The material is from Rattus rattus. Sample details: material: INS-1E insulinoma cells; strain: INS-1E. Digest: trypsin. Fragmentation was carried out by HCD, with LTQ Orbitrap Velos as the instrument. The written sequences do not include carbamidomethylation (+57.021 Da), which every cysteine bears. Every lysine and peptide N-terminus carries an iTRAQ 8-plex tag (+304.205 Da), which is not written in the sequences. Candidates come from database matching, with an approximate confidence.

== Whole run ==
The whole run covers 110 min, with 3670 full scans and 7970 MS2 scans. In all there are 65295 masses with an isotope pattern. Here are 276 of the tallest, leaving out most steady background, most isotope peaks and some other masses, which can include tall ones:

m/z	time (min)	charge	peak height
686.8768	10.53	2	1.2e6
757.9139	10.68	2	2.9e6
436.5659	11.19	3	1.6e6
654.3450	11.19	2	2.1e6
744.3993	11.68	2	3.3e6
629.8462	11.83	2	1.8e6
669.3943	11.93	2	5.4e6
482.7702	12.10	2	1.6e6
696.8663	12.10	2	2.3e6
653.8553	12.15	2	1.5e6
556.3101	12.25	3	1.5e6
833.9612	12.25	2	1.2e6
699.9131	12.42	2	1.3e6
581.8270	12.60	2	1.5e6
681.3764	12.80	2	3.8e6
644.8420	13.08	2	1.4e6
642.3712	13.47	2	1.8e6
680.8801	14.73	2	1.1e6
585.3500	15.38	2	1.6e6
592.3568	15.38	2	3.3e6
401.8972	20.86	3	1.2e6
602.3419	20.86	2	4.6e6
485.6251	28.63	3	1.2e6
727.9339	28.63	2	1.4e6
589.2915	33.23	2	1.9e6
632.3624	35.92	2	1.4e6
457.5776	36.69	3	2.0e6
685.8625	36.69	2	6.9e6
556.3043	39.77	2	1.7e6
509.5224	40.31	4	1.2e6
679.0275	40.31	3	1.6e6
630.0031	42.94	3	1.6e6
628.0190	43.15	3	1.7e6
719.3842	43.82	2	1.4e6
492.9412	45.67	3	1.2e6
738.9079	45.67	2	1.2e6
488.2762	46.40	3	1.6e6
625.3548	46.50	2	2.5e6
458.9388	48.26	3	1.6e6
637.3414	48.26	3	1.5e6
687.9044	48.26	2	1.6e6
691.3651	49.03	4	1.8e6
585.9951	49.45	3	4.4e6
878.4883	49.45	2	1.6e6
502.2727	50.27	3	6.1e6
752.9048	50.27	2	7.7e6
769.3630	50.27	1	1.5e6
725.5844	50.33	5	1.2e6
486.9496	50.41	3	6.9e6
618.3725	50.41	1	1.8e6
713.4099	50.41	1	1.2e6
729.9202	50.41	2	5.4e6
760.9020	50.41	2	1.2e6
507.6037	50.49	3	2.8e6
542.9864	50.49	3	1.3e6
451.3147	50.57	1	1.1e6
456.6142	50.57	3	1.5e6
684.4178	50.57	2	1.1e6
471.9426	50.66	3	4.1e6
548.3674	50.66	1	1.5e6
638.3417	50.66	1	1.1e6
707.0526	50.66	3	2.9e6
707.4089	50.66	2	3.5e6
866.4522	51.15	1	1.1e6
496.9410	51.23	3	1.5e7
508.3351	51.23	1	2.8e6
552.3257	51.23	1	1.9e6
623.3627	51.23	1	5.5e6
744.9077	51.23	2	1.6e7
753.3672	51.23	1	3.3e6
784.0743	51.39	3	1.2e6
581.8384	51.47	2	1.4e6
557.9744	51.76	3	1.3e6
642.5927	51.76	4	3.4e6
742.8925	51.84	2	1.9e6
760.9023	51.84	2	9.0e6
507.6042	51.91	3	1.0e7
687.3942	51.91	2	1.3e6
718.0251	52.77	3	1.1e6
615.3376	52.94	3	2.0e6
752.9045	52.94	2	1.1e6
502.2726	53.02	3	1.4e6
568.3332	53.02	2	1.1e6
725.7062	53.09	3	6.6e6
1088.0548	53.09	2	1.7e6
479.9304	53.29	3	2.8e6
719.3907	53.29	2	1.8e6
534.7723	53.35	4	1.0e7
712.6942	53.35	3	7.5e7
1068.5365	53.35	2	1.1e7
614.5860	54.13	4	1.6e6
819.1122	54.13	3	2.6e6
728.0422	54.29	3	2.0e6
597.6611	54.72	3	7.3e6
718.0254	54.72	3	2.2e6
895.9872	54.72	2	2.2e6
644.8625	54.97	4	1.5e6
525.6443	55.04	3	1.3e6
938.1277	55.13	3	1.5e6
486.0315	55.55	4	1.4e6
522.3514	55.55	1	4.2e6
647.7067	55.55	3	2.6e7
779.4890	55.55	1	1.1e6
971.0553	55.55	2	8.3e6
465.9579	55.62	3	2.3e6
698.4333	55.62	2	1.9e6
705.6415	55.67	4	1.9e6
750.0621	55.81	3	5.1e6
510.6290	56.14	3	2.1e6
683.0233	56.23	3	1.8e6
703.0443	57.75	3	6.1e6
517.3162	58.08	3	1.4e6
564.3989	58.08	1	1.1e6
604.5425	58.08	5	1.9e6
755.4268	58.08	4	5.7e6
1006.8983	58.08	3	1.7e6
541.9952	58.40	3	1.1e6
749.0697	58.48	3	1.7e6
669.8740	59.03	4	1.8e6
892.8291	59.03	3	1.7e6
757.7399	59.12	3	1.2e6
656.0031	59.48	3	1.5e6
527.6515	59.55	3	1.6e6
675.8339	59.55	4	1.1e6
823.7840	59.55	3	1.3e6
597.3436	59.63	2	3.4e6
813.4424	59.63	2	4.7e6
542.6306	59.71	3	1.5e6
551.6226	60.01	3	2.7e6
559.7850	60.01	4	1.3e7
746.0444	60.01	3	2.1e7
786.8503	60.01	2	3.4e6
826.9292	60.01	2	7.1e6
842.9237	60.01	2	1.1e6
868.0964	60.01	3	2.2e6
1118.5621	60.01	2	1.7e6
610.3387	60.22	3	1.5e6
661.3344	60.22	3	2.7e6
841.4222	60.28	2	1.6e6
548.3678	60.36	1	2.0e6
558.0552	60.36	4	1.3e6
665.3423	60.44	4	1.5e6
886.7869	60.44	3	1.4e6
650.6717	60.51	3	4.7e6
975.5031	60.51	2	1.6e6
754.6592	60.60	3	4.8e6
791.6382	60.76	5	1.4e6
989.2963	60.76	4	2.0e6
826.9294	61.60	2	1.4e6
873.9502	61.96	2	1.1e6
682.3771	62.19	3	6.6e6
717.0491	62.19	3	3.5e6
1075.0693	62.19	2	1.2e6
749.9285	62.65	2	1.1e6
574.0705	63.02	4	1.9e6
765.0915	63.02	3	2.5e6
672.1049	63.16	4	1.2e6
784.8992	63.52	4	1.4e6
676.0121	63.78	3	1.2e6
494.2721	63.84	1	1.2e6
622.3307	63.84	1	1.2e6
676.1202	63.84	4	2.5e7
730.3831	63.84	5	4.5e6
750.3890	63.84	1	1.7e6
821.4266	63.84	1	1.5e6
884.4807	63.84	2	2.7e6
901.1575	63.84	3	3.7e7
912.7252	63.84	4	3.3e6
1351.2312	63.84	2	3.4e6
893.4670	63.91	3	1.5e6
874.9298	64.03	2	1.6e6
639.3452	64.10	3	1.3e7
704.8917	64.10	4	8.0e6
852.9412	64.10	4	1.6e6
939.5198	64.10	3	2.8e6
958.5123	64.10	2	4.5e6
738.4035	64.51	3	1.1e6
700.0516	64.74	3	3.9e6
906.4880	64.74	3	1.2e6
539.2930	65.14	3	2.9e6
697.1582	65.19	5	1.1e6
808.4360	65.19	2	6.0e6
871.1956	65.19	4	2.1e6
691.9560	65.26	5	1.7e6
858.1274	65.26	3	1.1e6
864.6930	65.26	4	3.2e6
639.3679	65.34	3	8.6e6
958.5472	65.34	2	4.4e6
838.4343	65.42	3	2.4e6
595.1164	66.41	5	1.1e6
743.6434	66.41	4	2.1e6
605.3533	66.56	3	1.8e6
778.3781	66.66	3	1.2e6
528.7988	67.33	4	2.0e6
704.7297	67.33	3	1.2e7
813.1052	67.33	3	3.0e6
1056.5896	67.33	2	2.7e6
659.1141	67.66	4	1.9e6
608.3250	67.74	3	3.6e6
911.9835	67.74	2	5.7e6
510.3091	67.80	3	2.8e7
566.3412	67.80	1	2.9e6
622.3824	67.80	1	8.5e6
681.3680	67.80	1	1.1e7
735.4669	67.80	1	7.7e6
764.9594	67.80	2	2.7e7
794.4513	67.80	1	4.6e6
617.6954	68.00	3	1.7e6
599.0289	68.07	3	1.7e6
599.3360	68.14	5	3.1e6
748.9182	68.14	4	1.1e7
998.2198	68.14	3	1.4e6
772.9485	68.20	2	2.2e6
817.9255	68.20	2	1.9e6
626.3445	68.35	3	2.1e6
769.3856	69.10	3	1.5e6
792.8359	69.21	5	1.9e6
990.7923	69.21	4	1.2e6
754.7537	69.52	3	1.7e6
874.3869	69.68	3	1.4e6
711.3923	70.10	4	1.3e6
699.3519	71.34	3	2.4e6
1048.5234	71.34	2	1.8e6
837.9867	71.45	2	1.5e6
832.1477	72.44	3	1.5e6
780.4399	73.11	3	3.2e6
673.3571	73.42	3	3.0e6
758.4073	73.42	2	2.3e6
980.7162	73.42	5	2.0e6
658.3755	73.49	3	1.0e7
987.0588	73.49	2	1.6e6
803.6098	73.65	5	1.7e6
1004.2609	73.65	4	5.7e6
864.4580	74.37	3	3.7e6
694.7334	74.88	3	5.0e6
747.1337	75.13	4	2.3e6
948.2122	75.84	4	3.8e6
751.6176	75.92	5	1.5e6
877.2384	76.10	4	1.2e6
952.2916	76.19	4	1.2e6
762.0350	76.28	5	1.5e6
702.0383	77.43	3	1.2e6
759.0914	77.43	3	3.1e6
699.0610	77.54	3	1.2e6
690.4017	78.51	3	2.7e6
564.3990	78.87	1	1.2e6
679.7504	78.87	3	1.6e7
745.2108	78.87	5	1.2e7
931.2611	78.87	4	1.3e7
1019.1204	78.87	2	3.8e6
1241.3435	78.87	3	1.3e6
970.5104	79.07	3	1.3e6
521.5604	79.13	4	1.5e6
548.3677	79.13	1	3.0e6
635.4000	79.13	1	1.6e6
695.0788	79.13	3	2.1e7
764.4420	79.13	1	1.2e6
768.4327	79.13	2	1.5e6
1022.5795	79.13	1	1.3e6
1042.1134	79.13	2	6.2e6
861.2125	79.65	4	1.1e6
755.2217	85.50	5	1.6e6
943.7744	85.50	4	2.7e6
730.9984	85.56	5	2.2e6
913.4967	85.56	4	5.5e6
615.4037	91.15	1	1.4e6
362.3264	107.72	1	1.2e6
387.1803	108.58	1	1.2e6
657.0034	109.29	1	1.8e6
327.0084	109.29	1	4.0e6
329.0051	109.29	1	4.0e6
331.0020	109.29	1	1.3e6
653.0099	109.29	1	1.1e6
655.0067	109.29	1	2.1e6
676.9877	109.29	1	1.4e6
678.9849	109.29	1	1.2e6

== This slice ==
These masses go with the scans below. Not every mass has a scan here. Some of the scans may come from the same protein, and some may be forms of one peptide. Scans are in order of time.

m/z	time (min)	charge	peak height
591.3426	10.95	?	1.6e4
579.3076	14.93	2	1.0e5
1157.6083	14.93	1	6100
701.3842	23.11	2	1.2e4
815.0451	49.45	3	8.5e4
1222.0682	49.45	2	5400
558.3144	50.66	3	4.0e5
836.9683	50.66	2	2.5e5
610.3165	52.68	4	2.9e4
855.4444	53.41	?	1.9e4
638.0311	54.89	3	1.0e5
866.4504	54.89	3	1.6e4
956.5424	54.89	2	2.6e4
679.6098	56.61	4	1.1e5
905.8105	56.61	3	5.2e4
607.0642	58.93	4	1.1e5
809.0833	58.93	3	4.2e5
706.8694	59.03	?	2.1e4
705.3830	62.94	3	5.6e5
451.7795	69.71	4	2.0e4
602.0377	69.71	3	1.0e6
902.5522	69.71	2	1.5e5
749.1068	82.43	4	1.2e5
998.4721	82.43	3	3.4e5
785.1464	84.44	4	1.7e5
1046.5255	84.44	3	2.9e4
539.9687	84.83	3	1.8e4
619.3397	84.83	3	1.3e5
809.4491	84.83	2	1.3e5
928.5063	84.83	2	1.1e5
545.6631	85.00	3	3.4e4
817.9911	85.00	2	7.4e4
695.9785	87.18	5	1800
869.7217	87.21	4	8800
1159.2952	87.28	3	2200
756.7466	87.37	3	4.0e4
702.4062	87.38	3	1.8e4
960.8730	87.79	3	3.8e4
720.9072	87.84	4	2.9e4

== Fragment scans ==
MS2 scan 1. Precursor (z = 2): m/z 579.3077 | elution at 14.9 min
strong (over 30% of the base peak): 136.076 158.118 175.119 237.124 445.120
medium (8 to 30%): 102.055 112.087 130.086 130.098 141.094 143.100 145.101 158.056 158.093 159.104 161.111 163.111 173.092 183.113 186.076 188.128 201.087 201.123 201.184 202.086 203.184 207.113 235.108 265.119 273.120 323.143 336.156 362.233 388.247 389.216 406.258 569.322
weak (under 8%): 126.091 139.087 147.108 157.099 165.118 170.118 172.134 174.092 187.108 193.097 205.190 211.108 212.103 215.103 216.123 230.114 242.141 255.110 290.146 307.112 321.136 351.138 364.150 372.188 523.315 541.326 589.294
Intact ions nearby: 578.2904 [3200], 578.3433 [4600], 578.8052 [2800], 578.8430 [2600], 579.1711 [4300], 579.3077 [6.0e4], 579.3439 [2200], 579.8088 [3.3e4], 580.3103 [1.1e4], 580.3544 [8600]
Assigned peaks: y1 (175.119), y2 (290.146), y3 (389.216), y5 (589.294), b1 (406.258), b2 (569.322), y1-NH3 (158.093), y2-NH3 (273.120), y3-NH3 (372.188), a2 (541.326), int(YAE) (364.150), Imm-E (102.055), Imm-R-NH3 (112.087), Imm-Y (136.076)
First choice: TYAEVDR
Posterior probability: 0.98
Alternative assignments: n/a
From: Formin-binding protein 1 (Fnbp1, Q8R511, Rattus norvegicus)

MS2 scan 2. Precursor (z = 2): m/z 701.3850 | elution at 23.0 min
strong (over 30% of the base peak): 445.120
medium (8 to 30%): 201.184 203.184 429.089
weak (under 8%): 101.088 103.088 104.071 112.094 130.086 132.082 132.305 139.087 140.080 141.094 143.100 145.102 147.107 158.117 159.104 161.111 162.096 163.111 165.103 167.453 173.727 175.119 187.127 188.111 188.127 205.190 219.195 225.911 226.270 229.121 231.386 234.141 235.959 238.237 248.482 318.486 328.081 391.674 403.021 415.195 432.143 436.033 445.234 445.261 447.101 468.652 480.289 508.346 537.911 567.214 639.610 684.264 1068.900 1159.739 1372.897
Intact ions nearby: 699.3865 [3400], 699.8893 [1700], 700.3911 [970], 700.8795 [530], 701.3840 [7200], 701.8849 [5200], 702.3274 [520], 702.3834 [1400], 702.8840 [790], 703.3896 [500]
Assigned peaks: none
First choice: no confident match

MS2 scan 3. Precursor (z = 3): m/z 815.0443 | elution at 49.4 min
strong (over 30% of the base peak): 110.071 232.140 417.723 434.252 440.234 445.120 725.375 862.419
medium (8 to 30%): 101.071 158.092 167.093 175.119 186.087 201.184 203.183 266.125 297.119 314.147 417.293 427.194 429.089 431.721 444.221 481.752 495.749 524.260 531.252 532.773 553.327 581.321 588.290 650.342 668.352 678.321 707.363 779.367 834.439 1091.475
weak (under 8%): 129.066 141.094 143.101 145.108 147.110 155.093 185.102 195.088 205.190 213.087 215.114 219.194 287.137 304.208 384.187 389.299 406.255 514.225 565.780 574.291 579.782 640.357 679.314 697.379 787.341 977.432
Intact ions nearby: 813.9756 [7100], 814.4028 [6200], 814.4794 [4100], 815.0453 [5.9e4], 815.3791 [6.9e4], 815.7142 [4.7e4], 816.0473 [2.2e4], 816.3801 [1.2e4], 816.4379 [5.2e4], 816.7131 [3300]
Assigned peaks: y1 (175.119), y2 (232.140), y4 (444.221), y5 (531.252), y5 2+ (266.125), y6 (678.321), y7 (779.367), b1 (434.252), b2 (581.321), b3 (668.352), b4 (725.375), b5 2+ (431.721), b6 2+ (495.749), b7 2+ (524.260), b8 2+ (588.290), y1-NH3 (158.092), y2-NH3 (215.114), y4-NH3 (427.194), y5-NH3 (514.225), y9-CH4SO (977.432), y10-CH4SO (1091.475), b3-H2O (650.342), b4-H2O (707.363), b8-NH3 2+ (579.782), a1 (406.255), a2 (553.327), a3 (640.357), a4 (697.379), int(GH-CO) (167.093), int(QG) (186.087), int(GH) (195.088), int(PD) (213.087), int(QGQ) (314.147), Imm-Q (101.071), Imm-H (110.071), y6 iso1 (679.314)
First choice: EFSGHQGQINDM[Oxidation]TFSPDGR
Posterior probability: 0.99
Alternative assignments: n/a
From: WD repeat domain 36 (Wdr36, F1MA04, Rattus norvegicus)

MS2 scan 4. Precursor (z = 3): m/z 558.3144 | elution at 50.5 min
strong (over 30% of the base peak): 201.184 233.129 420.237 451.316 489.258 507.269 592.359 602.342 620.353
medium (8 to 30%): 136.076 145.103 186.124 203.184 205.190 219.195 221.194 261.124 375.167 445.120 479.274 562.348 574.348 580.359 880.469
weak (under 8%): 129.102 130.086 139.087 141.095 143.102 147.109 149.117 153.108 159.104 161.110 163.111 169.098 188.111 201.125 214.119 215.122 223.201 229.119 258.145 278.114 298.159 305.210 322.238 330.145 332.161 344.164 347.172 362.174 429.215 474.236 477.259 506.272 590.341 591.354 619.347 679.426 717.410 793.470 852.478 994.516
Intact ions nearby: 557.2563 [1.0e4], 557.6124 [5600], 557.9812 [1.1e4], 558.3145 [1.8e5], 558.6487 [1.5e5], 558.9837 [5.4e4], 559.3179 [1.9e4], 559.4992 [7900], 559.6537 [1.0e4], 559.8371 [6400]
Assigned peaks: y1 (451.316), y2 (580.359), y3 (679.426), y4 (793.470), b1 (420.237), b2 (507.269), b3 (620.353), b4 (717.410), b5 (880.469), b6 (994.516), y2-H2O (562.348), b2-H2O (489.258), b3-H2O (602.342), a2 (479.274), a3 (592.359), a5 (852.478), int(NV-CO) (186.124), int(SL) (201.125), int(NV) (214.119), int(VE) (229.119), int(PY-CO) (233.129), int(PY) (261.124), int(YN) (278.114), int(PYN) (375.167), int(PYNV) (474.236), Imm-Y (136.076), tag ion (305.210)
First choice: DSLPYNVEK
Posterior probability: 0.99
Alternative assignments: n/a
From: MIA SH3 domain ER export factor 3 (Mia3, A0ABK0LMS4, Rattus norvegicus)

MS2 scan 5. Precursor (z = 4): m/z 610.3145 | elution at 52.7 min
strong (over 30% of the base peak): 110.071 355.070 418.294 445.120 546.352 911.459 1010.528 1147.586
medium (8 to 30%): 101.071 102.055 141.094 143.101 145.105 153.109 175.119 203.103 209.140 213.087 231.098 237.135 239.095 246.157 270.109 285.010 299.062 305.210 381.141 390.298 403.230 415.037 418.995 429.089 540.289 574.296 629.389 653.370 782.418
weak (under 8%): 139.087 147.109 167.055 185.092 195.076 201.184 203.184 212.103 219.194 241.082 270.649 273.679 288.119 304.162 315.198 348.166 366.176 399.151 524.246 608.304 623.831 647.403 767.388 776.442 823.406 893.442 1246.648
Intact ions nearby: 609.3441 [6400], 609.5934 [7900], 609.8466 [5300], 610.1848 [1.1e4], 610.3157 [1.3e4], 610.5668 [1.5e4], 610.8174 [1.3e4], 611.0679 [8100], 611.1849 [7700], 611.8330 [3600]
Assigned peaks: y1 (175.119), y2 (304.162), y3 (403.230), y4 (540.289), y4 2+ (270.649), y5 (653.370), y6 (782.418), y7 (911.459), y8 (1010.528), y9 (1147.586), y9 2+ (574.296), y10 (1246.648), y10 2+ (623.831), y13 2+ (767.388), b1 (418.294), b2 (546.352), b3 (647.403), b4 (776.442), b13 2+ (893.442), b3-H2O (629.389), a1 (390.298), int(TE-CO) (203.103), int(VH-CO) (209.140), int(TE-H2O) (213.087), int(TE) (231.098), int(VH) (237.135), int(EGT-H2O) (270.109), int(EGT) (288.119), int(EVH-H2O) (348.166), int(EVH) (366.176), Imm-Q (101.071), Imm-E (102.055), Imm-H (110.071), tag ion (305.210)
First choice: IQTEEGTEVHVEELHVER
Posterior probability: 0.99
Alternative assignments: n/a
From: Zinc finger protein 131 (Zfp131, F7FPM3, Rattus norvegicus)

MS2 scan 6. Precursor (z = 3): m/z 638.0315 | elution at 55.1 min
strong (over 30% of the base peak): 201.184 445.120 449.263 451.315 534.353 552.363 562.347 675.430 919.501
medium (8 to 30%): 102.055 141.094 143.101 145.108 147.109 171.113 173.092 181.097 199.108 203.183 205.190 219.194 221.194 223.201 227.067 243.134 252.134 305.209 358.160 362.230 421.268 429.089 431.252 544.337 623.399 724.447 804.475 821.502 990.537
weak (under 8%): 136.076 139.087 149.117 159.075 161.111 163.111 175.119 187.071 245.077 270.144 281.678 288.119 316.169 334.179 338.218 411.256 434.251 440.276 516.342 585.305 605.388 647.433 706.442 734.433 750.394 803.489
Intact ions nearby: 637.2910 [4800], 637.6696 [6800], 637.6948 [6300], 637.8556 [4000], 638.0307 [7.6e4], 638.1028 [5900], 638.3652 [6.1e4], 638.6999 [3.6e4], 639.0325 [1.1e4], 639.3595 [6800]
Assigned peaks: y1 (451.315), y2 (552.363), y3 (623.399), y4 (724.447), y5 (821.502), y5 2+ (411.256), b1 (362.230), b2 (449.263), b3 (562.347), b4 (675.430), b5 (804.475), b6 (919.501), b7 (990.537), y3-H2O (605.388), y4-H2O (706.442), y5-H2O (803.489), b2-H2O (431.252), b3-H2O (544.337), a2 (421.268), a3 (534.353), a4 (647.433), int(DA-CO) (159.075), int(TP-CO) (171.113), int(AT) (173.092), int(TP-H2O) (181.097), int(DA) (187.071), int(TP) (199.108), int(ED-H2O) (227.067), int(LE) (243.134), int(ED) (245.077), int(ATP-H2O) (252.134), int(ATP) (270.144), int(DAT) (288.119), int(LED) (358.160), Imm-E (102.055), tag ion (305.209)
First choice: GSILEDATPTATK
Posterior probability: 0.99
Alternative assignments: n/a
From: Signal-induced proliferation-associated 1 like 3 (Sipa1l3, F1LYG2, Rattus norvegicus)

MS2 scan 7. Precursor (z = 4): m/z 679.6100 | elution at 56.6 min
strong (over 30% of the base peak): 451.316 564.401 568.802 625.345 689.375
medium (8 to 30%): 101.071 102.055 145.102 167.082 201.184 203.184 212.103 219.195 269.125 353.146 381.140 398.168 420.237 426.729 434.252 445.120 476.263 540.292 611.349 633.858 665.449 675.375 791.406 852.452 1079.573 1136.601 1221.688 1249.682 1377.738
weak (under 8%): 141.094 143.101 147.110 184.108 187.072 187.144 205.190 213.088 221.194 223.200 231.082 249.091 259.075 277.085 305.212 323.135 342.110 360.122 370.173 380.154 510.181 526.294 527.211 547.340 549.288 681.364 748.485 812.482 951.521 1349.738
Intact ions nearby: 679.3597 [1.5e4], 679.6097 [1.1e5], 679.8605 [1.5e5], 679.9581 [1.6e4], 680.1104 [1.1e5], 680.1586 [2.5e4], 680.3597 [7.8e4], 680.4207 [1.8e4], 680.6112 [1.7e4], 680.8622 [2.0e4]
Assigned peaks: y1 (451.316), y2 (564.401), y3 (665.449), y4 (812.482), b1 (420.237), b4 (852.452), b4 2+ (426.729), b5 (951.521), b5 2+ (476.263), b6 (1079.573), b6 2+ (540.292), b7 (1136.601), b7 2+ (568.802), b8 (1249.682), b8 2+ (625.345), b9 (1377.738), b9 2+ (689.375), y4-CH4SO (748.485), a8 (1221.688), a9 (1349.738), int(PN-CO) (184.108), int(GE) (187.072), int(PN) (212.103), int(M[Oxidation]T-H2O) (231.082), int(M[Oxidation]T) (249.091), int(EM[Oxidation]-H2O) (259.075), int(PNG) (269.125), int(EM[Oxidation]) (277.085), int(PNGE) (398.168), int(PNGEE) (527.211), Imm-Q (101.071), Imm-E (102.055), tag ion (305.212)
First choice: DRFEVQGLQPNGEEM[Oxidation]TLK
Posterior probability: 0.95
Alternative assignments: DRFEVQGLQP[Oxidation]NGEEMTLK - 0.05
The fragments leave the site open.
From: Ubiquitin-like modifier-activating enzyme 1 (Uba1, Q5U300, Rattus norvegicus)

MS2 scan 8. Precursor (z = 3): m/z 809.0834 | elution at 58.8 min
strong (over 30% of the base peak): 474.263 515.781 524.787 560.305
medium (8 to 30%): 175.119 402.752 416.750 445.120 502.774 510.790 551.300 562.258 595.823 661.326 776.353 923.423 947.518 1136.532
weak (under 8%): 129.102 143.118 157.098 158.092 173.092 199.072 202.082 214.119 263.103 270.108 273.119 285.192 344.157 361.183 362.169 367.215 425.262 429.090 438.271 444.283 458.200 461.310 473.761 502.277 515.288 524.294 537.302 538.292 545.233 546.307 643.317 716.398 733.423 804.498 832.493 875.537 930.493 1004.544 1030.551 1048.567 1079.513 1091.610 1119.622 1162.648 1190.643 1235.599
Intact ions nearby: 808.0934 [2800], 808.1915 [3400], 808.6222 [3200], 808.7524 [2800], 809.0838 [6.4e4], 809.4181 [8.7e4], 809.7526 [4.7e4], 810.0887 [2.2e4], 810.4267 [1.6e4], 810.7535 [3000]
Assigned peaks: y1 (175.119), y3 (361.183), y5 (562.258), y6 (661.326), y7 (776.353), y8 (923.423), y10 (1079.513), y11 (1136.532), y12 (1235.599), b1 (461.310), b5 (733.423), b5 2+ (367.215), b6 (832.493), b6 2+ (416.750), b7 (947.518), b7 2+ (474.263), b8 (1048.567), b8 2+ (524.787), b9 2+ (560.305), b10 (1190.643), b10 2+ (595.823), y1-NH3 (158.092), y2-NH3 (273.119), y3-NH3 (344.157), y4-NH3 (458.200), y5-NH3 (545.233), y6-H2O (643.317), b5-NH3 (716.398), b7-NH3 (930.493), b8-H2O (1030.551), b8-H2O 2+ (515.781), b9-H2O 2+ (551.300), a6 (804.498), a10 (1162.648), int(GV-CO) (129.102), int(GV) (157.098), int(TA) (173.092), int(SN) (202.082), int(GGV) (214.119), int(FD) (263.103), int(VFD) (362.169)
First choice: RGTGGVDTAAVGGVFDVSNADR
Posterior probability: 0.99
Alternative assignments: n/a
From: Creatine kinase B-type (Ckb, P07335, Rattus norvegicus)

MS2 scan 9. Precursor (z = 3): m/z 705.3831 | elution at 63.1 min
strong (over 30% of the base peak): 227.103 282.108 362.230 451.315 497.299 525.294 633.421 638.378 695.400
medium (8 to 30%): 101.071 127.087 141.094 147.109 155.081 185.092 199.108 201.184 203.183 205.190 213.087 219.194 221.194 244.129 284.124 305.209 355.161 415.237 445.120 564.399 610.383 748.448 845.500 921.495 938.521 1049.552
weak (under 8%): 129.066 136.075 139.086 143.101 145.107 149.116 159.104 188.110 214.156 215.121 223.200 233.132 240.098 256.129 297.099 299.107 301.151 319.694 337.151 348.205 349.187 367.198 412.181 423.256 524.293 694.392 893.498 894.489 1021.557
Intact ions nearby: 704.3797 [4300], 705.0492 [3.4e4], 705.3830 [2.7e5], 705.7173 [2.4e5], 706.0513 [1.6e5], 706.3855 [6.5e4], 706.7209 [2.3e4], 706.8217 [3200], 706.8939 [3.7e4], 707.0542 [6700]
Assigned peaks: none
First choice: no peptide assigned

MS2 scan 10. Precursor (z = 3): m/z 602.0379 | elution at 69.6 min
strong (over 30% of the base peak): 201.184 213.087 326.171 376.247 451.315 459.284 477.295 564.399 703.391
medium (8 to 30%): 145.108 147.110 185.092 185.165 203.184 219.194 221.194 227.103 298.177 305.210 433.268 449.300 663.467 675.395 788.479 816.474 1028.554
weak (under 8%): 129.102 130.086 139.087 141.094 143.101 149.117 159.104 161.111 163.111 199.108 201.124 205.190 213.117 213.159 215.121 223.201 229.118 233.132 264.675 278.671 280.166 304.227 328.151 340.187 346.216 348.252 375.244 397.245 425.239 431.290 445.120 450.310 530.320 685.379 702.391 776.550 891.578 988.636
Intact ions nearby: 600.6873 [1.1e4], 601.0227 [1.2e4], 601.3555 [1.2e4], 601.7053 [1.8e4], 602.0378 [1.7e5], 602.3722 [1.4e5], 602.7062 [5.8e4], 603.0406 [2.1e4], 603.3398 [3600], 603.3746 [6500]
Assigned peaks: y1 (451.315), y2 (564.399), y3 (663.467), y4 (776.550), y5 (891.578), y6 (988.636), b1 (376.247), b2 (477.295), b4 (703.391), b5 (816.474), b7 (1028.554), b2-H2O (459.284), b4-H2O (685.379), a1 (348.252), a2 (449.300), a4 (675.395), a5 (788.479), int(PD-CO) (185.092), int(IV-CO) (185.165), int(TP) (199.108), int(DI-CO) (201.124), int(PD) (213.087), int(IV) (213.159), int(PE) (227.103), int(DI) (229.118), int(IPD) (326.171), int(TPE) (328.151), int(PEI) (340.187), int(PDIV) (425.239), tag ion (305.210), a2 iso1 (450.310)
First choice: ATPEIPDIVLK
Posterior probability: 0.99
Alternative assignments: n/a
From: MIA SH3 domain ER export factor 3 (Mia3, A0ABK0LMS4, Rattus norvegicus)

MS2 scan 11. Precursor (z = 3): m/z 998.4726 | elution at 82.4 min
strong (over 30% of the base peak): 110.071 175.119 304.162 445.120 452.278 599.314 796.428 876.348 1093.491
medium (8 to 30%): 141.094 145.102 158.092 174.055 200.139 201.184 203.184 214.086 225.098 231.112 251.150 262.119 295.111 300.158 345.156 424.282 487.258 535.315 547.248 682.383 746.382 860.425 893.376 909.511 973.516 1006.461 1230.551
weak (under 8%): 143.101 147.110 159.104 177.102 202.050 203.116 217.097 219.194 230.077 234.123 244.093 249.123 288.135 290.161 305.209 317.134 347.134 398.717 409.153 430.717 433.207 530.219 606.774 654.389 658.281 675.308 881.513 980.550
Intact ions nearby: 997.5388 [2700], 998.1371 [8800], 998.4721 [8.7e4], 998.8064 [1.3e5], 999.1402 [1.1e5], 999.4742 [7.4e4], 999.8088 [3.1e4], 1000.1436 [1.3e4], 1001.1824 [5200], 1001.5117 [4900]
Assigned peaks: y1 (175.119), y2 (304.162), y3 (433.207), y4 (547.248), y5 (675.308), y6 (893.376), y7 (1006.461), y8 (1093.491), y9 (1230.551), b1 (452.278), b2 (599.314), b3 (746.382), b4 (860.425), b5 (973.516), y1-NH3 (158.092), y4-NH3 (530.219), y5-NH3 (658.281), y6-NH3 (876.348), y9-H2O 2+ (606.774), b2-CH4SO (535.315), b3-CH4SO (682.383), b4-CH4SO (796.428), b5-CH4SO (909.511), b6-CH4SO (980.550), a1 (424.282), int(HS) (225.098), int(DGG) (230.077), int(FT-H2O) (231.112), int(FN-CO) (234.123), int(NE) (244.093), int(FT) (249.123), int(LH) (251.150), int(FN) (262.119), int(M[Oxidation]F) (295.111), int(IAD) (300.158), int(W[Dioxidation]Q) (347.134), int(M[Oxidation]FN) (409.153), Imm-H (110.071), tag ion (305.209)
First choice: FM[Oxidation]FNIADGGFTELHSLW[Dioxidation]QNEER
Posterior probability: 0.90
Alternative assignments: n/a
From: Chromodomain-helicase-DNA-binding protein 4 (Chd4, E9PU01, Rattus norvegicus)

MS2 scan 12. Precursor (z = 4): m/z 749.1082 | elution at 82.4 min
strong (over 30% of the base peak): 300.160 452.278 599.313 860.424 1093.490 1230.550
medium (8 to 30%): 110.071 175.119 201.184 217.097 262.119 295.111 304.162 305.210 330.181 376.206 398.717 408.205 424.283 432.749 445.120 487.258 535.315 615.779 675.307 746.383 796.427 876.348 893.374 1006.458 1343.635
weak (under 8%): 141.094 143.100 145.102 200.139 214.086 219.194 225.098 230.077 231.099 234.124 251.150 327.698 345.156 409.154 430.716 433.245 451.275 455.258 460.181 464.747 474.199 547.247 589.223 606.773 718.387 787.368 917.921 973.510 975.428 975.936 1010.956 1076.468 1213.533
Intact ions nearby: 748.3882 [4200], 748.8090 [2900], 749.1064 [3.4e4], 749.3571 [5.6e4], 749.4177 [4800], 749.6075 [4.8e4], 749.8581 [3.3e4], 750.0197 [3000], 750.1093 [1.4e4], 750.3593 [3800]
Same neutral mass as scan 11, in a different charge state and at about the same time. The peaks in common include that scan's y1, y2, y4, y5, y6, y7, y8 and y9.
Assigned peaks: y1 (175.119), y2 (304.162), y4 (547.247), y5 (675.307), y6 (893.374), y7 (1006.458), y8 (1093.490), y9 (1230.550), y9 2+ (615.779), y10 (1343.635), y12 2+ (787.368), y15 2+ (917.921), y16 2+ (975.428), y17 2+ (1010.956), b1 (452.278), b2 (599.313), b3 (746.383), b4 (860.424), b5 (973.510), y6-NH3 (876.348), y8-NH3 (1076.468), y9-NH3 (1213.533), y9-H2O 2+ (606.773), b2-CH4SO (535.315), b4-CH4SO (796.427), a1 (424.283), a3 (718.387), int(HS) (225.098), int(DGG) (230.077), int(TE) (231.099), int(FN-CO) (234.124), int(LH) (251.150), int(FN) (262.119), int(M[Oxidation]F) (295.111), int(IAD) (300.160), int(M[Oxidation]FN) (409.154), Imm-H (110.071), tag ion (305.210), y16 2+ iso1 (975.936)
First choice: FM[Oxidation]FNIADGGFTELHSLW[Dioxidation]QNEER
Posterior probability: 0.90
Alternative assignments: n/a
From: Chromodomain-helicase-DNA-binding protein 4 (Chd4, E9PU01, Rattus norvegicus)

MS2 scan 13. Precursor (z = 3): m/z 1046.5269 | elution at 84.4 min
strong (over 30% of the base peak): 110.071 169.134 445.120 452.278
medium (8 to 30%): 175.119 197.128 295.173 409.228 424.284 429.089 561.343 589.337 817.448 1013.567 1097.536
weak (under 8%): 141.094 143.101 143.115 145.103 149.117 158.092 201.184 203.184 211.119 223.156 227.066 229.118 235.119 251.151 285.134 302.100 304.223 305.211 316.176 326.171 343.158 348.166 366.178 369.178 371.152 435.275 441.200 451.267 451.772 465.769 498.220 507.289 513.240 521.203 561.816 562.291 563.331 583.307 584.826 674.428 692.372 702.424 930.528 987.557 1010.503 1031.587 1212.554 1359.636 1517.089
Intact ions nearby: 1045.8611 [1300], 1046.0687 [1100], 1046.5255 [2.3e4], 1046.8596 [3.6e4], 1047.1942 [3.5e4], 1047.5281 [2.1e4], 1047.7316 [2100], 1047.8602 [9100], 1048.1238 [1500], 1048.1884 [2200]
Assigned peaks: y1 (175.119), y3 (435.275), y4 (563.331), y5 (692.372), y8 (1010.503), y9 (1097.536), y10 (1212.554), y11 (1359.636), b1 (452.278), b2 (589.337), b2 2+ (295.173), b3 (702.424), b4 (817.448), b4 2+ (409.228), b5 (930.528), b5 2+ (465.769), b6 (1031.587), b7 2+ (584.826), y1-NH3 (158.092), b6-H2O (1013.567), b6-H2O 2+ (507.289), a1 (424.284), a2 (561.343), a3 (674.428), int(PV-CO) (169.134), int(PV) (197.128), int(HL-CO) (223.156), int(LD) (229.118), int(HP) (235.119), int(HL) (251.151), int(EDG) (302.100), int(PVE) (326.171), int(HLD) (366.178), int(PVED) (441.200), int(PVEDG) (498.220), Imm-H (110.071), tag ion (305.211)
First choice: FHLDLTHPVEDGIFDSGNFEQFLR
Posterior probability: 0.99
Alternative assignments: n/a
From: Ribosomal protein L22 like 1 (Rpl22l1, A6IHJ4, Rattus norvegicus)

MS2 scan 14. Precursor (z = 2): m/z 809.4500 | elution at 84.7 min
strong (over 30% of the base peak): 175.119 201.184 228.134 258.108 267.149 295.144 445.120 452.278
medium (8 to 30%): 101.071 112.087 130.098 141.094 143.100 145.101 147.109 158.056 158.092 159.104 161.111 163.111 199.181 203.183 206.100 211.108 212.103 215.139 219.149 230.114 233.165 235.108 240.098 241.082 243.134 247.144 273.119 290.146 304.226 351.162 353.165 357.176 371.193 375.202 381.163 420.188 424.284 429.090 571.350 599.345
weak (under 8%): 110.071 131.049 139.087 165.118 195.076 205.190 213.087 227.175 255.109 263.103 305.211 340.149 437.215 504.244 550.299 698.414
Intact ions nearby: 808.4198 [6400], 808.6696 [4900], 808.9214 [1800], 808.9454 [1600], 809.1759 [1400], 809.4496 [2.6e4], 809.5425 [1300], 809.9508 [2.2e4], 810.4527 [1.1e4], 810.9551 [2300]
Assigned peaks: y1 (175.119), y2 (290.146), y3 (437.215), y4 (550.299), b1 (452.278), b2 (599.345), b3 (698.414), y1-NH3 (158.092), y2-NH3 (273.119), y3-NH3 (420.188), a1 (424.284), a2 (571.350), int(VQE) (357.176), int(QEI) (371.193), int(FVQ) (375.202), int(FVQE) (504.244), Imm-Q (101.071), Imm-R-NH3 (112.087), tag ion (305.211)
First choice: FFVQEIIFDR
Posterior probability: 0.99
Alternative assignments: n/a
From: Condensin-2 complex subunit D3 (Ncapd3, A0A140UHX3, Rattus norvegicus)

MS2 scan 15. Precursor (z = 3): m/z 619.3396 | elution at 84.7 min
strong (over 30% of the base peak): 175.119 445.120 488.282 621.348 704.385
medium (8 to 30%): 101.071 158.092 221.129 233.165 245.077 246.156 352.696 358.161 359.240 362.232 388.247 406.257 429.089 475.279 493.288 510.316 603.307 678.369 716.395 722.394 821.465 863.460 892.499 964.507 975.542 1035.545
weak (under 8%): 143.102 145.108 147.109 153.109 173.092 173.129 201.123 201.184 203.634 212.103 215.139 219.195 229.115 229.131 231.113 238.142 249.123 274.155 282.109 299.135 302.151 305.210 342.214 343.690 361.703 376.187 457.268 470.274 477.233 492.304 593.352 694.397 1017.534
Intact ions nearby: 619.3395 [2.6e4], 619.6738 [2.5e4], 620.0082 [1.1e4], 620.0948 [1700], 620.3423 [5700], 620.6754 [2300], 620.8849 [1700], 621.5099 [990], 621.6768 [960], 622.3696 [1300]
Assigned peaks: y1 (175.119), y2 (246.156), y3 (359.240), y4 (488.282), y5 (603.307), y6 (716.395), y7 (863.460), y8 (964.507), y9 (1035.545), b1 (406.257), b2 (493.288), b3 (621.348), b4 (722.394), b5 (821.465), b6 (892.499), y1-NH3 (158.092), y2-NH3 (229.131), y3-NH3 (342.214), y4-H2O (470.274), y9-H2O (1017.534), b2-H2O (475.279), b4-H2O (704.385), b7-H2O (975.542), a3 (593.352), a4 (694.397), int(AT) (173.092), int(TV-CO) (173.129), int(TV) (201.123), int(TF-CO) (221.129), int(LD) (229.115), int(TF-H2O) (231.113), int(DE) (245.077), int(TF) (249.123), int(LDE) (358.161), int(FLD) (376.187), int(TFLD) (477.233), Imm-Q (101.071), tag ion (305.210)
First choice: TSQTVATFLDELAR
Posterior probability: 0.99
Alternative assignments: n/a
From: Thimet oligopeptidase (Thop1, P24155, Rattus norvegicus)

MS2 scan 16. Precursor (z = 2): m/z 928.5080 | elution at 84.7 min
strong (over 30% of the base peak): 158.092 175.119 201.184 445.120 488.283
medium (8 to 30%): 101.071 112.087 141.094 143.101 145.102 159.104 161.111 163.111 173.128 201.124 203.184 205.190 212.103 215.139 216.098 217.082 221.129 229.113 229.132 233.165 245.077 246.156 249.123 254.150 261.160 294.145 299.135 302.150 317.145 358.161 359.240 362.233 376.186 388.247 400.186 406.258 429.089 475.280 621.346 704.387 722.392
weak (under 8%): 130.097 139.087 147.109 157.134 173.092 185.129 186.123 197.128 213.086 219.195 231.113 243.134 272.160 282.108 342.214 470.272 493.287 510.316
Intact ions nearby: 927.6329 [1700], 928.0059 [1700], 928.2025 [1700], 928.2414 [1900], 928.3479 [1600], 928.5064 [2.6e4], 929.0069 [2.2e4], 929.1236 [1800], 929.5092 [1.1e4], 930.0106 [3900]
Same neutral mass as scan 15, in a different charge state and at about the same time. Recurring here: scan 15's b1, b2, b3, b4, y1, y2, y3 and y4.
Assigned peaks: y1 (175.119), y2 (246.156), y3 (359.240), y4 (488.283), b1 (406.258), b2 (493.287), b3 (621.346), b4 (722.392), y1-NH3 (158.092), y2-NH3 (229.132), y3-NH3 (342.214), y4-H2O (470.272), b2-H2O (475.280), b4-H2O (704.387), int(TVA-H2O) (254.150), int(TVA) (272.160), int(SQT-H2O) (299.135), int(SQT) (317.145), int(LDE) (358.161), int(FLD) (376.186), Imm-Q (101.071), Imm-R-NH3 (112.087)
First choice: TSQTVATFLDELAR
Posterior probability: 0.99
Alternative assignments: n/a
From: Thimet oligopeptidase (Thop1, P24155, Rattus norvegicus)

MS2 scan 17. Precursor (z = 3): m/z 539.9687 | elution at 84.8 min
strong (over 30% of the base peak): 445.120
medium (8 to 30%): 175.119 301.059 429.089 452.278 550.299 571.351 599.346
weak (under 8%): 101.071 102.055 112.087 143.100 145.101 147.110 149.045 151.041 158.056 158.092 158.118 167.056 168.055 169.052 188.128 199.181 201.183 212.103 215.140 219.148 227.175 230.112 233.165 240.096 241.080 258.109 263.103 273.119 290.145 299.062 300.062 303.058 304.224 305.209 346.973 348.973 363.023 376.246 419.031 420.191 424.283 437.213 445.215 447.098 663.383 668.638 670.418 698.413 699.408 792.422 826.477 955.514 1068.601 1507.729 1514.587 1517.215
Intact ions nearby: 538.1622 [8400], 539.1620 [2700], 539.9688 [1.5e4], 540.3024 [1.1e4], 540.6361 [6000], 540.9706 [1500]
Same neutral mass as scan 14, at another charge and at about the same time. Recurring here: that scan's b1, b2, b3, y1, y2, y3 and y4.
Assigned peaks: y1 (175.119), y2 (290.145), y3 (437.213), y4 (550.299), y5 (663.383), y6 (792.422), b1 (452.278), b2 (599.346), b3 (698.413), b4 (826.477), b5 (955.514), b6 (1068.601), y1-NH3 (158.092), y2-NH3 (273.119), y3-NH3 (420.191), a1 (424.283), a2 (571.351), a3 (670.418), Imm-Q (101.071), Imm-E (102.055), Imm-R-NH3 (112.087), tag ion (305.209), b3 iso1 (699.408)
First choice: FFVQEIIFDR
Posterior probability: 0.99
Alternative assignments: n/a
From: Condensin-2 complex subunit D3 (Ncapd3, A0A140UHX3, Rattus norvegicus)

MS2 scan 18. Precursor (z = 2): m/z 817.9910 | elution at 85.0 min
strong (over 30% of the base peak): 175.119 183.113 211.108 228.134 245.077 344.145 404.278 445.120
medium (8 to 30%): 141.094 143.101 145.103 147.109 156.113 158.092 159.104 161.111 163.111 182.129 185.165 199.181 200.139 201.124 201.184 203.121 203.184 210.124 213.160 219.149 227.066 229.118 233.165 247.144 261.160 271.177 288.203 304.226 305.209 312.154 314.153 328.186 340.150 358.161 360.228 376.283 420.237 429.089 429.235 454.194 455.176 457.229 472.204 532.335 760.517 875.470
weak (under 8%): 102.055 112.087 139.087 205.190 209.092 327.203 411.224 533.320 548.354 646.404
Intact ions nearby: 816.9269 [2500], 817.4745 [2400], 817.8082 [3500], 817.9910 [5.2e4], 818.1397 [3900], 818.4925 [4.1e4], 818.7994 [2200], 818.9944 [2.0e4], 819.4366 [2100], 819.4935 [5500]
Assigned peaks: y1 (175.119), y2 (288.203), y4 (548.354), y6 (760.517), b1 (404.278), b2 (532.335), b5 (875.470), y1-NH3 (158.092), y2-NH3 (271.177), a1 (376.283), Imm-E (102.055), Imm-R-NH3 (112.087), tag ion (305.209)
First choice: VQVEDIVFLIR
Posterior probability: 0.99
Alternative assignments: n/a
From: Transcription initiation factor TFIID subunit 13 (Taf13, A0A9K3Y8H1, Rattus norvegicus)

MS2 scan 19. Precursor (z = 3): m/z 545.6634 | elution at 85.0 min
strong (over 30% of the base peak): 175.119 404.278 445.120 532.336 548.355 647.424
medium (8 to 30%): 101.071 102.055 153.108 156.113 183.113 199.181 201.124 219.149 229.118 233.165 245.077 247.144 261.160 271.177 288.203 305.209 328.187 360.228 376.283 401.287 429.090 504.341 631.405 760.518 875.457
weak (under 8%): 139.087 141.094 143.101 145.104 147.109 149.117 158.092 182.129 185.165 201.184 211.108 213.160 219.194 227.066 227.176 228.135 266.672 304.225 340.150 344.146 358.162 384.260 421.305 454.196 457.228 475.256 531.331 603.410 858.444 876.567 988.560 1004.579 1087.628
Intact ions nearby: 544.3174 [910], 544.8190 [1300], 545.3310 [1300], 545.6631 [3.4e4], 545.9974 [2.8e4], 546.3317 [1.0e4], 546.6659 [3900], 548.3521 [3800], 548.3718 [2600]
Same neutral mass as scan 18, in a different charge state and at about the same time. Shared peaks include that scan's b1, b2, y1, y2, y4 and y6.
Assigned peaks: y1 (175.119), y2 (288.203), y3 (401.287), y4 (548.355), y5 (647.424), y6 (760.518), y8 (1004.579), b1 (404.278), b2 (532.336), b3 (631.405), b6 (988.560), b7 (1087.628), y1-NH3 (158.092), y2-NH3 (271.177), y3-NH3 (384.260), y4-NH3 (531.331), b5-NH3 (858.444), a1 (376.283), a2 (504.341), a3 (603.410), int(IV-CO) (185.165), int(LI-CO) (199.181), int(VE-CO) (201.124), int(VE-H2O) (211.108), int(IV) (213.160), int(VF-CO) (219.149), int(ED-H2O) (227.066), int(LI) (227.176), int(QV) (228.135), int(VE) (229.118), int(FL-CO) (233.165), int(ED) (245.077), int(VF) (247.144), int(FL) (261.160), int(DIV) (328.187), int(EDI-H2O) (340.150), int(VED) (344.146), int(EDI) (358.162), int(IVF) (360.228), int(VEDI) (457.228), int(DIVF) (475.256), Imm-Q (101.071), Imm-E (102.055), tag ion (305.209)
First choice: VQVEDIVFLIR
Posterior probability: 0.99
Alternative assignments: n/a
From: Transcription initiation factor TFIID subunit 13 (Taf13, A0A9K3Y8H1, Rattus norvegicus)

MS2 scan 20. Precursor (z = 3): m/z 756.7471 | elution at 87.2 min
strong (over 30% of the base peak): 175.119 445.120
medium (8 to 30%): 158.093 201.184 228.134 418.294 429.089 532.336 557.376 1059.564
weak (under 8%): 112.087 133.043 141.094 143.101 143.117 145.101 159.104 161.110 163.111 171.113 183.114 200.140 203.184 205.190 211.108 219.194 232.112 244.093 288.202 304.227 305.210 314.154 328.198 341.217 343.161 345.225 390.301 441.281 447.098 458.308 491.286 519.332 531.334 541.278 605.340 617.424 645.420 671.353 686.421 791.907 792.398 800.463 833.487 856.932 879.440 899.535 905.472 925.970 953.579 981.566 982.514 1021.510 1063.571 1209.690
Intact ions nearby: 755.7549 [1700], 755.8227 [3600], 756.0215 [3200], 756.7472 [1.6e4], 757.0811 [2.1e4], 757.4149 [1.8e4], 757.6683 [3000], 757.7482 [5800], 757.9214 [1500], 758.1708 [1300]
Assigned peaks: y1 (175.119), y2 (288.202), y3 (345.225), y4 (458.308), y5 (557.376), y6 (686.421), y7 (800.463), y8 (899.535), y9 (1059.564), y16 2+ (925.970), b1 (418.294), b2 (532.336), b3 (645.420), b8 (1209.690), y1-NH3 (158.093), y3-NH3 (328.198), y4-NH3 (441.281), a1 (390.301), a3 (617.424), int(NII) (341.217), int(VNE) (343.161), Imm-R-NH3 (112.087), Imm-C(cam) (133.043), tag ion (305.210)
First choice: LNIISNLDCVNEVIGIR, carrying a sodium ion in place of a proton (+21.982 Da) at an undetermined site
Posterior probability: 0.90
Alternative assignments: n/a
From: Protein phosphatase 2 scaffold subunit A alpha (Ppp2r1a, A0ABK0M661, Rattus norvegicus)

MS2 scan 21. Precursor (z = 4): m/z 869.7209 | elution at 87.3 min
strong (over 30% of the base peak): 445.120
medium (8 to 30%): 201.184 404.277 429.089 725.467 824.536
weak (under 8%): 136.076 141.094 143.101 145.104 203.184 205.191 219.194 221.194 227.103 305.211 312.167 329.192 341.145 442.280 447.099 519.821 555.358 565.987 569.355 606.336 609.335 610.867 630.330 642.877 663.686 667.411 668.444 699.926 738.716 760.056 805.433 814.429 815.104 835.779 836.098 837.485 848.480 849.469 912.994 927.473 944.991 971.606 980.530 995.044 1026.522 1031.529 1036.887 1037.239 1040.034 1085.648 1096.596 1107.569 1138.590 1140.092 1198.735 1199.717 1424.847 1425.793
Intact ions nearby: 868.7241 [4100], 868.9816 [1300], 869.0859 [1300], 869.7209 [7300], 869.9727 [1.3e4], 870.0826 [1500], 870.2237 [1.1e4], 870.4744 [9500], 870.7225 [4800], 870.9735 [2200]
Assigned peaks: y3 (329.192), y4 (442.280), y5 (555.358), y6 (668.444), y7 (725.467), y8 (824.536), y9 (971.606), y10 (1085.648), y11 (1198.735), y13 (1424.847), y16 2+ (927.473), y18 2+ (1040.034), y19 2+ (1096.596), b1 (404.277), b3 (606.336), b4 2+ (519.821), b5 2+ (569.355), b6 2+ (642.877), b11 2+ (944.991), b12 2+ (1026.522), y3-NH3 (312.167), y18-NH3 2+ (1031.529), Imm-Y (136.076), tag ion (305.211)
First choice: VSDKVM[Oxidation]IPQDEYPEINFVGLLIGPR + a sodium ion in place of a proton (+21.982 Da) (site open)
Posterior probability: 0.90
Alternative assignments: n/a
From: Splicing factor 1 (Sf1, F1LM37, Rattus norvegicus)

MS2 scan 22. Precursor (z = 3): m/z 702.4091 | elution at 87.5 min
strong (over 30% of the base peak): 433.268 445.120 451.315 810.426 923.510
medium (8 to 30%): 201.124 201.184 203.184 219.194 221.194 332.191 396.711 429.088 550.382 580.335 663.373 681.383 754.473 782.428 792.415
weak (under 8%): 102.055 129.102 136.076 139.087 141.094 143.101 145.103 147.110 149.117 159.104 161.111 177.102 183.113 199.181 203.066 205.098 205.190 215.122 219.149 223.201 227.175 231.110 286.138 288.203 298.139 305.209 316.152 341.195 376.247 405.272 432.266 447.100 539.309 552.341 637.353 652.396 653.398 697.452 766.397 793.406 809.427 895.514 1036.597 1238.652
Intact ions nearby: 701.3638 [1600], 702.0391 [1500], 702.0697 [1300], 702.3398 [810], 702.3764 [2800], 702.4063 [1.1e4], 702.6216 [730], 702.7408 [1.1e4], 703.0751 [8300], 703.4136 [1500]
Assigned peaks: y1 (451.315), y2 (550.382), y3 (697.452), y4 (754.473), b1 (433.268), b2 (580.335), b3 (681.383), b4 (810.426), b5 (923.510), b6 (1036.597), b8 (1238.652), b3-H2O (663.373), b4-H2O (792.415), b4-NH3 (793.406), a1 (405.272), a2 (552.341), a4 (782.428), a5 (895.514), int(GF-CO) (177.102), int(LS-H2O) (183.113), int(LL-CO) (199.181), int(LS) (201.124), int(SD) (203.066), int(GF) (205.098), int(LL) (227.175), int(DIG) (286.138), int(LSD-H2O) (298.139), int(LSD) (316.152), Imm-E (102.055), tag ion (305.209)
First choice: QFTELLSDIGFVK
Posterior probability: 0.99
Alternative assignments: n/a
From: RNA helicase (Dhx57, A0A0G2JZH9, Rattus norvegicus)

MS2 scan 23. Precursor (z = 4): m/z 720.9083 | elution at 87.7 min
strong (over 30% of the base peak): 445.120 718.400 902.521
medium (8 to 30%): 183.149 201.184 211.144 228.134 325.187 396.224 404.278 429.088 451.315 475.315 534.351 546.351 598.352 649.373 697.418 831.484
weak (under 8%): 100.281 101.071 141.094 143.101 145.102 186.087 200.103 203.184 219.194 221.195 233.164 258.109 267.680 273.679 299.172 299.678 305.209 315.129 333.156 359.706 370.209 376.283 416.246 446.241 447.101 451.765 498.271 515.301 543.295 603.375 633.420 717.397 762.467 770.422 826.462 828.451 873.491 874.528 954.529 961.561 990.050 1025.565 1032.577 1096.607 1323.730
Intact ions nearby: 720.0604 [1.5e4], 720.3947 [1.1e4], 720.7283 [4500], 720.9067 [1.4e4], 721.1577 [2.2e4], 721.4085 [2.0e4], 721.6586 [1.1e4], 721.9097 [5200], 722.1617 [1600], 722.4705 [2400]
Assigned peaks: y1 (451.315), y2 (598.352), y2 2+ (299.678), y3 (697.418), y4 (826.462), y5 (954.529), y6 (1025.565), y7 (1096.607), y10 (1323.730), y16 2+ (990.050), b1 (404.278), b2 (475.315), b3 (546.351), b4 (603.375), b5 (718.400), b6 (831.484), b7 (902.521), y2-CH4SO (534.351), y2-CH4SO 2+ (267.680), y3-CH4SO (633.420), y4-CH4SO (762.467), y6-CH4SO (961.561), a1 (376.283), a7 (874.528), int(PI-CO) (183.149), int(NA) (186.087), int(AQ) (200.103), int(PI) (211.144), int(IN) (228.134), int(QE) (258.109), int(INA) (299.172), int(AAGD) (315.129), int(PIN) (325.187), int(NAF) (333.156), int(APIN) (396.224), int(INAF) (446.241), int(PINAF) (543.295), Imm-Q (101.071), tag ion (305.209)
First choice: VAAGDLAPINAFIGGLAAQEVM[Oxidation]K
Posterior probability: 0.99
Alternative assignments: n/a
From: Ubiquitin-like modifier-activating enzyme 1 (Uba1, Q5U300, Rattus norvegicus)

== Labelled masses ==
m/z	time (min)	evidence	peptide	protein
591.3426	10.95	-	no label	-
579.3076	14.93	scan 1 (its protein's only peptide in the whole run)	TYAEVDR	Fnbp1 (rests on one peptide)
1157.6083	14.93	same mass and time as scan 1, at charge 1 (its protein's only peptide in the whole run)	TYAEVDR	Fnbp1 (rests on one peptide)
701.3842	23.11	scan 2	no label	-
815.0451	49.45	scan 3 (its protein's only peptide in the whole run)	EFSGHQGQINDM[Oxidation]TFSPDGR	Wdr36 (rests on one peptide)
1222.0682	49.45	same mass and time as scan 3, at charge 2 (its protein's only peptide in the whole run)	EFSGHQGQINDM[Oxidation]TFSPDGR	Wdr36 (rests on one peptide)
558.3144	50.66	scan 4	DSLPYNVEK	Mia3
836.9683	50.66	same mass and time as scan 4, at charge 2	DSLPYNVEK	Mia3
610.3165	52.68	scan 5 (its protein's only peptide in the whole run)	IQTEEGTEVHVEELHVER	Zfp131 (rests on one peptide)
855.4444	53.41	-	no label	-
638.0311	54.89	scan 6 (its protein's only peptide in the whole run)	GSILEDATPTATK	Sipa1l3 (rests on one peptide)
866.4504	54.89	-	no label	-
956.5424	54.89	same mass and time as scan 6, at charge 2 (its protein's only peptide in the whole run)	GSILEDATPTATK	Sipa1l3 (rests on one peptide)
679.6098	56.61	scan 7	DRFEVQGLQPNGEEM[Oxidation]TLK (site uncertain)	Uba1
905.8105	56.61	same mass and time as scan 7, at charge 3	DRFEVQGLQPNGEEM[Oxidation]TLK (site uncertain)	Uba1
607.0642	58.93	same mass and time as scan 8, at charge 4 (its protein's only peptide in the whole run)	RGTGGVDTAAVGGVFDVSNADR	Ckb (rests on one peptide)
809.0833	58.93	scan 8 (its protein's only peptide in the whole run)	RGTGGVDTAAVGGVFDVSNADR	Ckb (rests on one peptide)
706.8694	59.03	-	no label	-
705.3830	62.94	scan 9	no label	-
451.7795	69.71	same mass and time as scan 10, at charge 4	ATPEIPDIVLK	Mia3
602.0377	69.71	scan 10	ATPEIPDIVLK	Mia3
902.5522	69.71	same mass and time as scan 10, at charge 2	ATPEIPDIVLK	Mia3
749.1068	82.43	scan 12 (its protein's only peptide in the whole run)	FM[Oxidation]FNIADGGFTELHSLW[Dioxidation]QNEER	Chd4 (rests on one peptide)
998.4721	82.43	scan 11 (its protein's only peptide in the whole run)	FM[Oxidation]FNIADGGFTELHSLW[Dioxidation]QNEER	Chd4 (rests on one peptide)
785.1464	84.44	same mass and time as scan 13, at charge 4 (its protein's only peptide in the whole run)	FHLDLTHPVEDGIFDSGNFEQFLR	Rpl22l1 (rests on one peptide)
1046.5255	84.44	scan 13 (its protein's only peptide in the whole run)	FHLDLTHPVEDGIFDSGNFEQFLR	Rpl22l1 (rests on one peptide)
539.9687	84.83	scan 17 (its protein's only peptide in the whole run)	FFVQEIIFDR	Ncapd3 (rests on one peptide)
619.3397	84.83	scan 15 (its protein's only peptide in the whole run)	TSQTVATFLDELAR	Thop1 (rests on one peptide)
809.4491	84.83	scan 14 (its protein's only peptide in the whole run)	FFVQEIIFDR	Ncapd3 (rests on one peptide)
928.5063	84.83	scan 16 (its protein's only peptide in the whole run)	TSQTVATFLDELAR	Thop1 (rests on one peptide)
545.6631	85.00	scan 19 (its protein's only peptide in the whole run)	VQVEDIVFLIR	Taf13 (rests on one peptide)
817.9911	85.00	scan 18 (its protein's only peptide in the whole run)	VQVEDIVFLIR	Taf13 (rests on one peptide)
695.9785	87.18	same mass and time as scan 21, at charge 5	VSDKVM[Oxidation]IPQDEYPEINFVGLLIGPR, carrying a sodium ion in place of a proton (+21.982 Da) at an undetermined site	Sf1
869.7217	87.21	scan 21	VSDKVM[Oxidation]IPQDEYPEINFVGLLIGPR with a sodium ion in place of a proton (+21.982 Da) (unlocalised)	Sf1
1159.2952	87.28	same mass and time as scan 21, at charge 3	VSDKVM[Oxidation]IPQDEYPEINFVGLLIGPR plus a sodium ion in place of a proton (+21.982 Da), site not determined	Sf1
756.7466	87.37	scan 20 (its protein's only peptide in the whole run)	LNIISNLDCVNEVIGIR with a sodium ion in place of a proton (+21.982 Da) (unlocalised)	Ppp2r1a (rests on one peptide)
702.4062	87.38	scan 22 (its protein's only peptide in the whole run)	QFTELLSDIGFVK	Dhx57 (rests on one peptide)
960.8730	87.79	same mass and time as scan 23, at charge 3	VAAGDLAPINAFIGGLAAQEVM[Oxidation]K	Uba1
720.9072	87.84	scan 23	VAAGDLAPINAFIGGLAAQEVM[Oxidation]K	Uba1

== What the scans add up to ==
- Scans 4 and 10: 2 peptides of MIA SH3 domain ER export factor 3 (Mia3, A0ABK0LMS4, Rattus norvegicus). These scans cover residues 894-904 and 953-961 of its 1968 residues.
- Scans 7 and 23: 2 peptides of Ubiquitin-like modifier-activating enzyme 1 (Uba1, Q5U300, Rattus norvegicus). These scans cover residues 389-411 and 956-973 of its 1058 residues.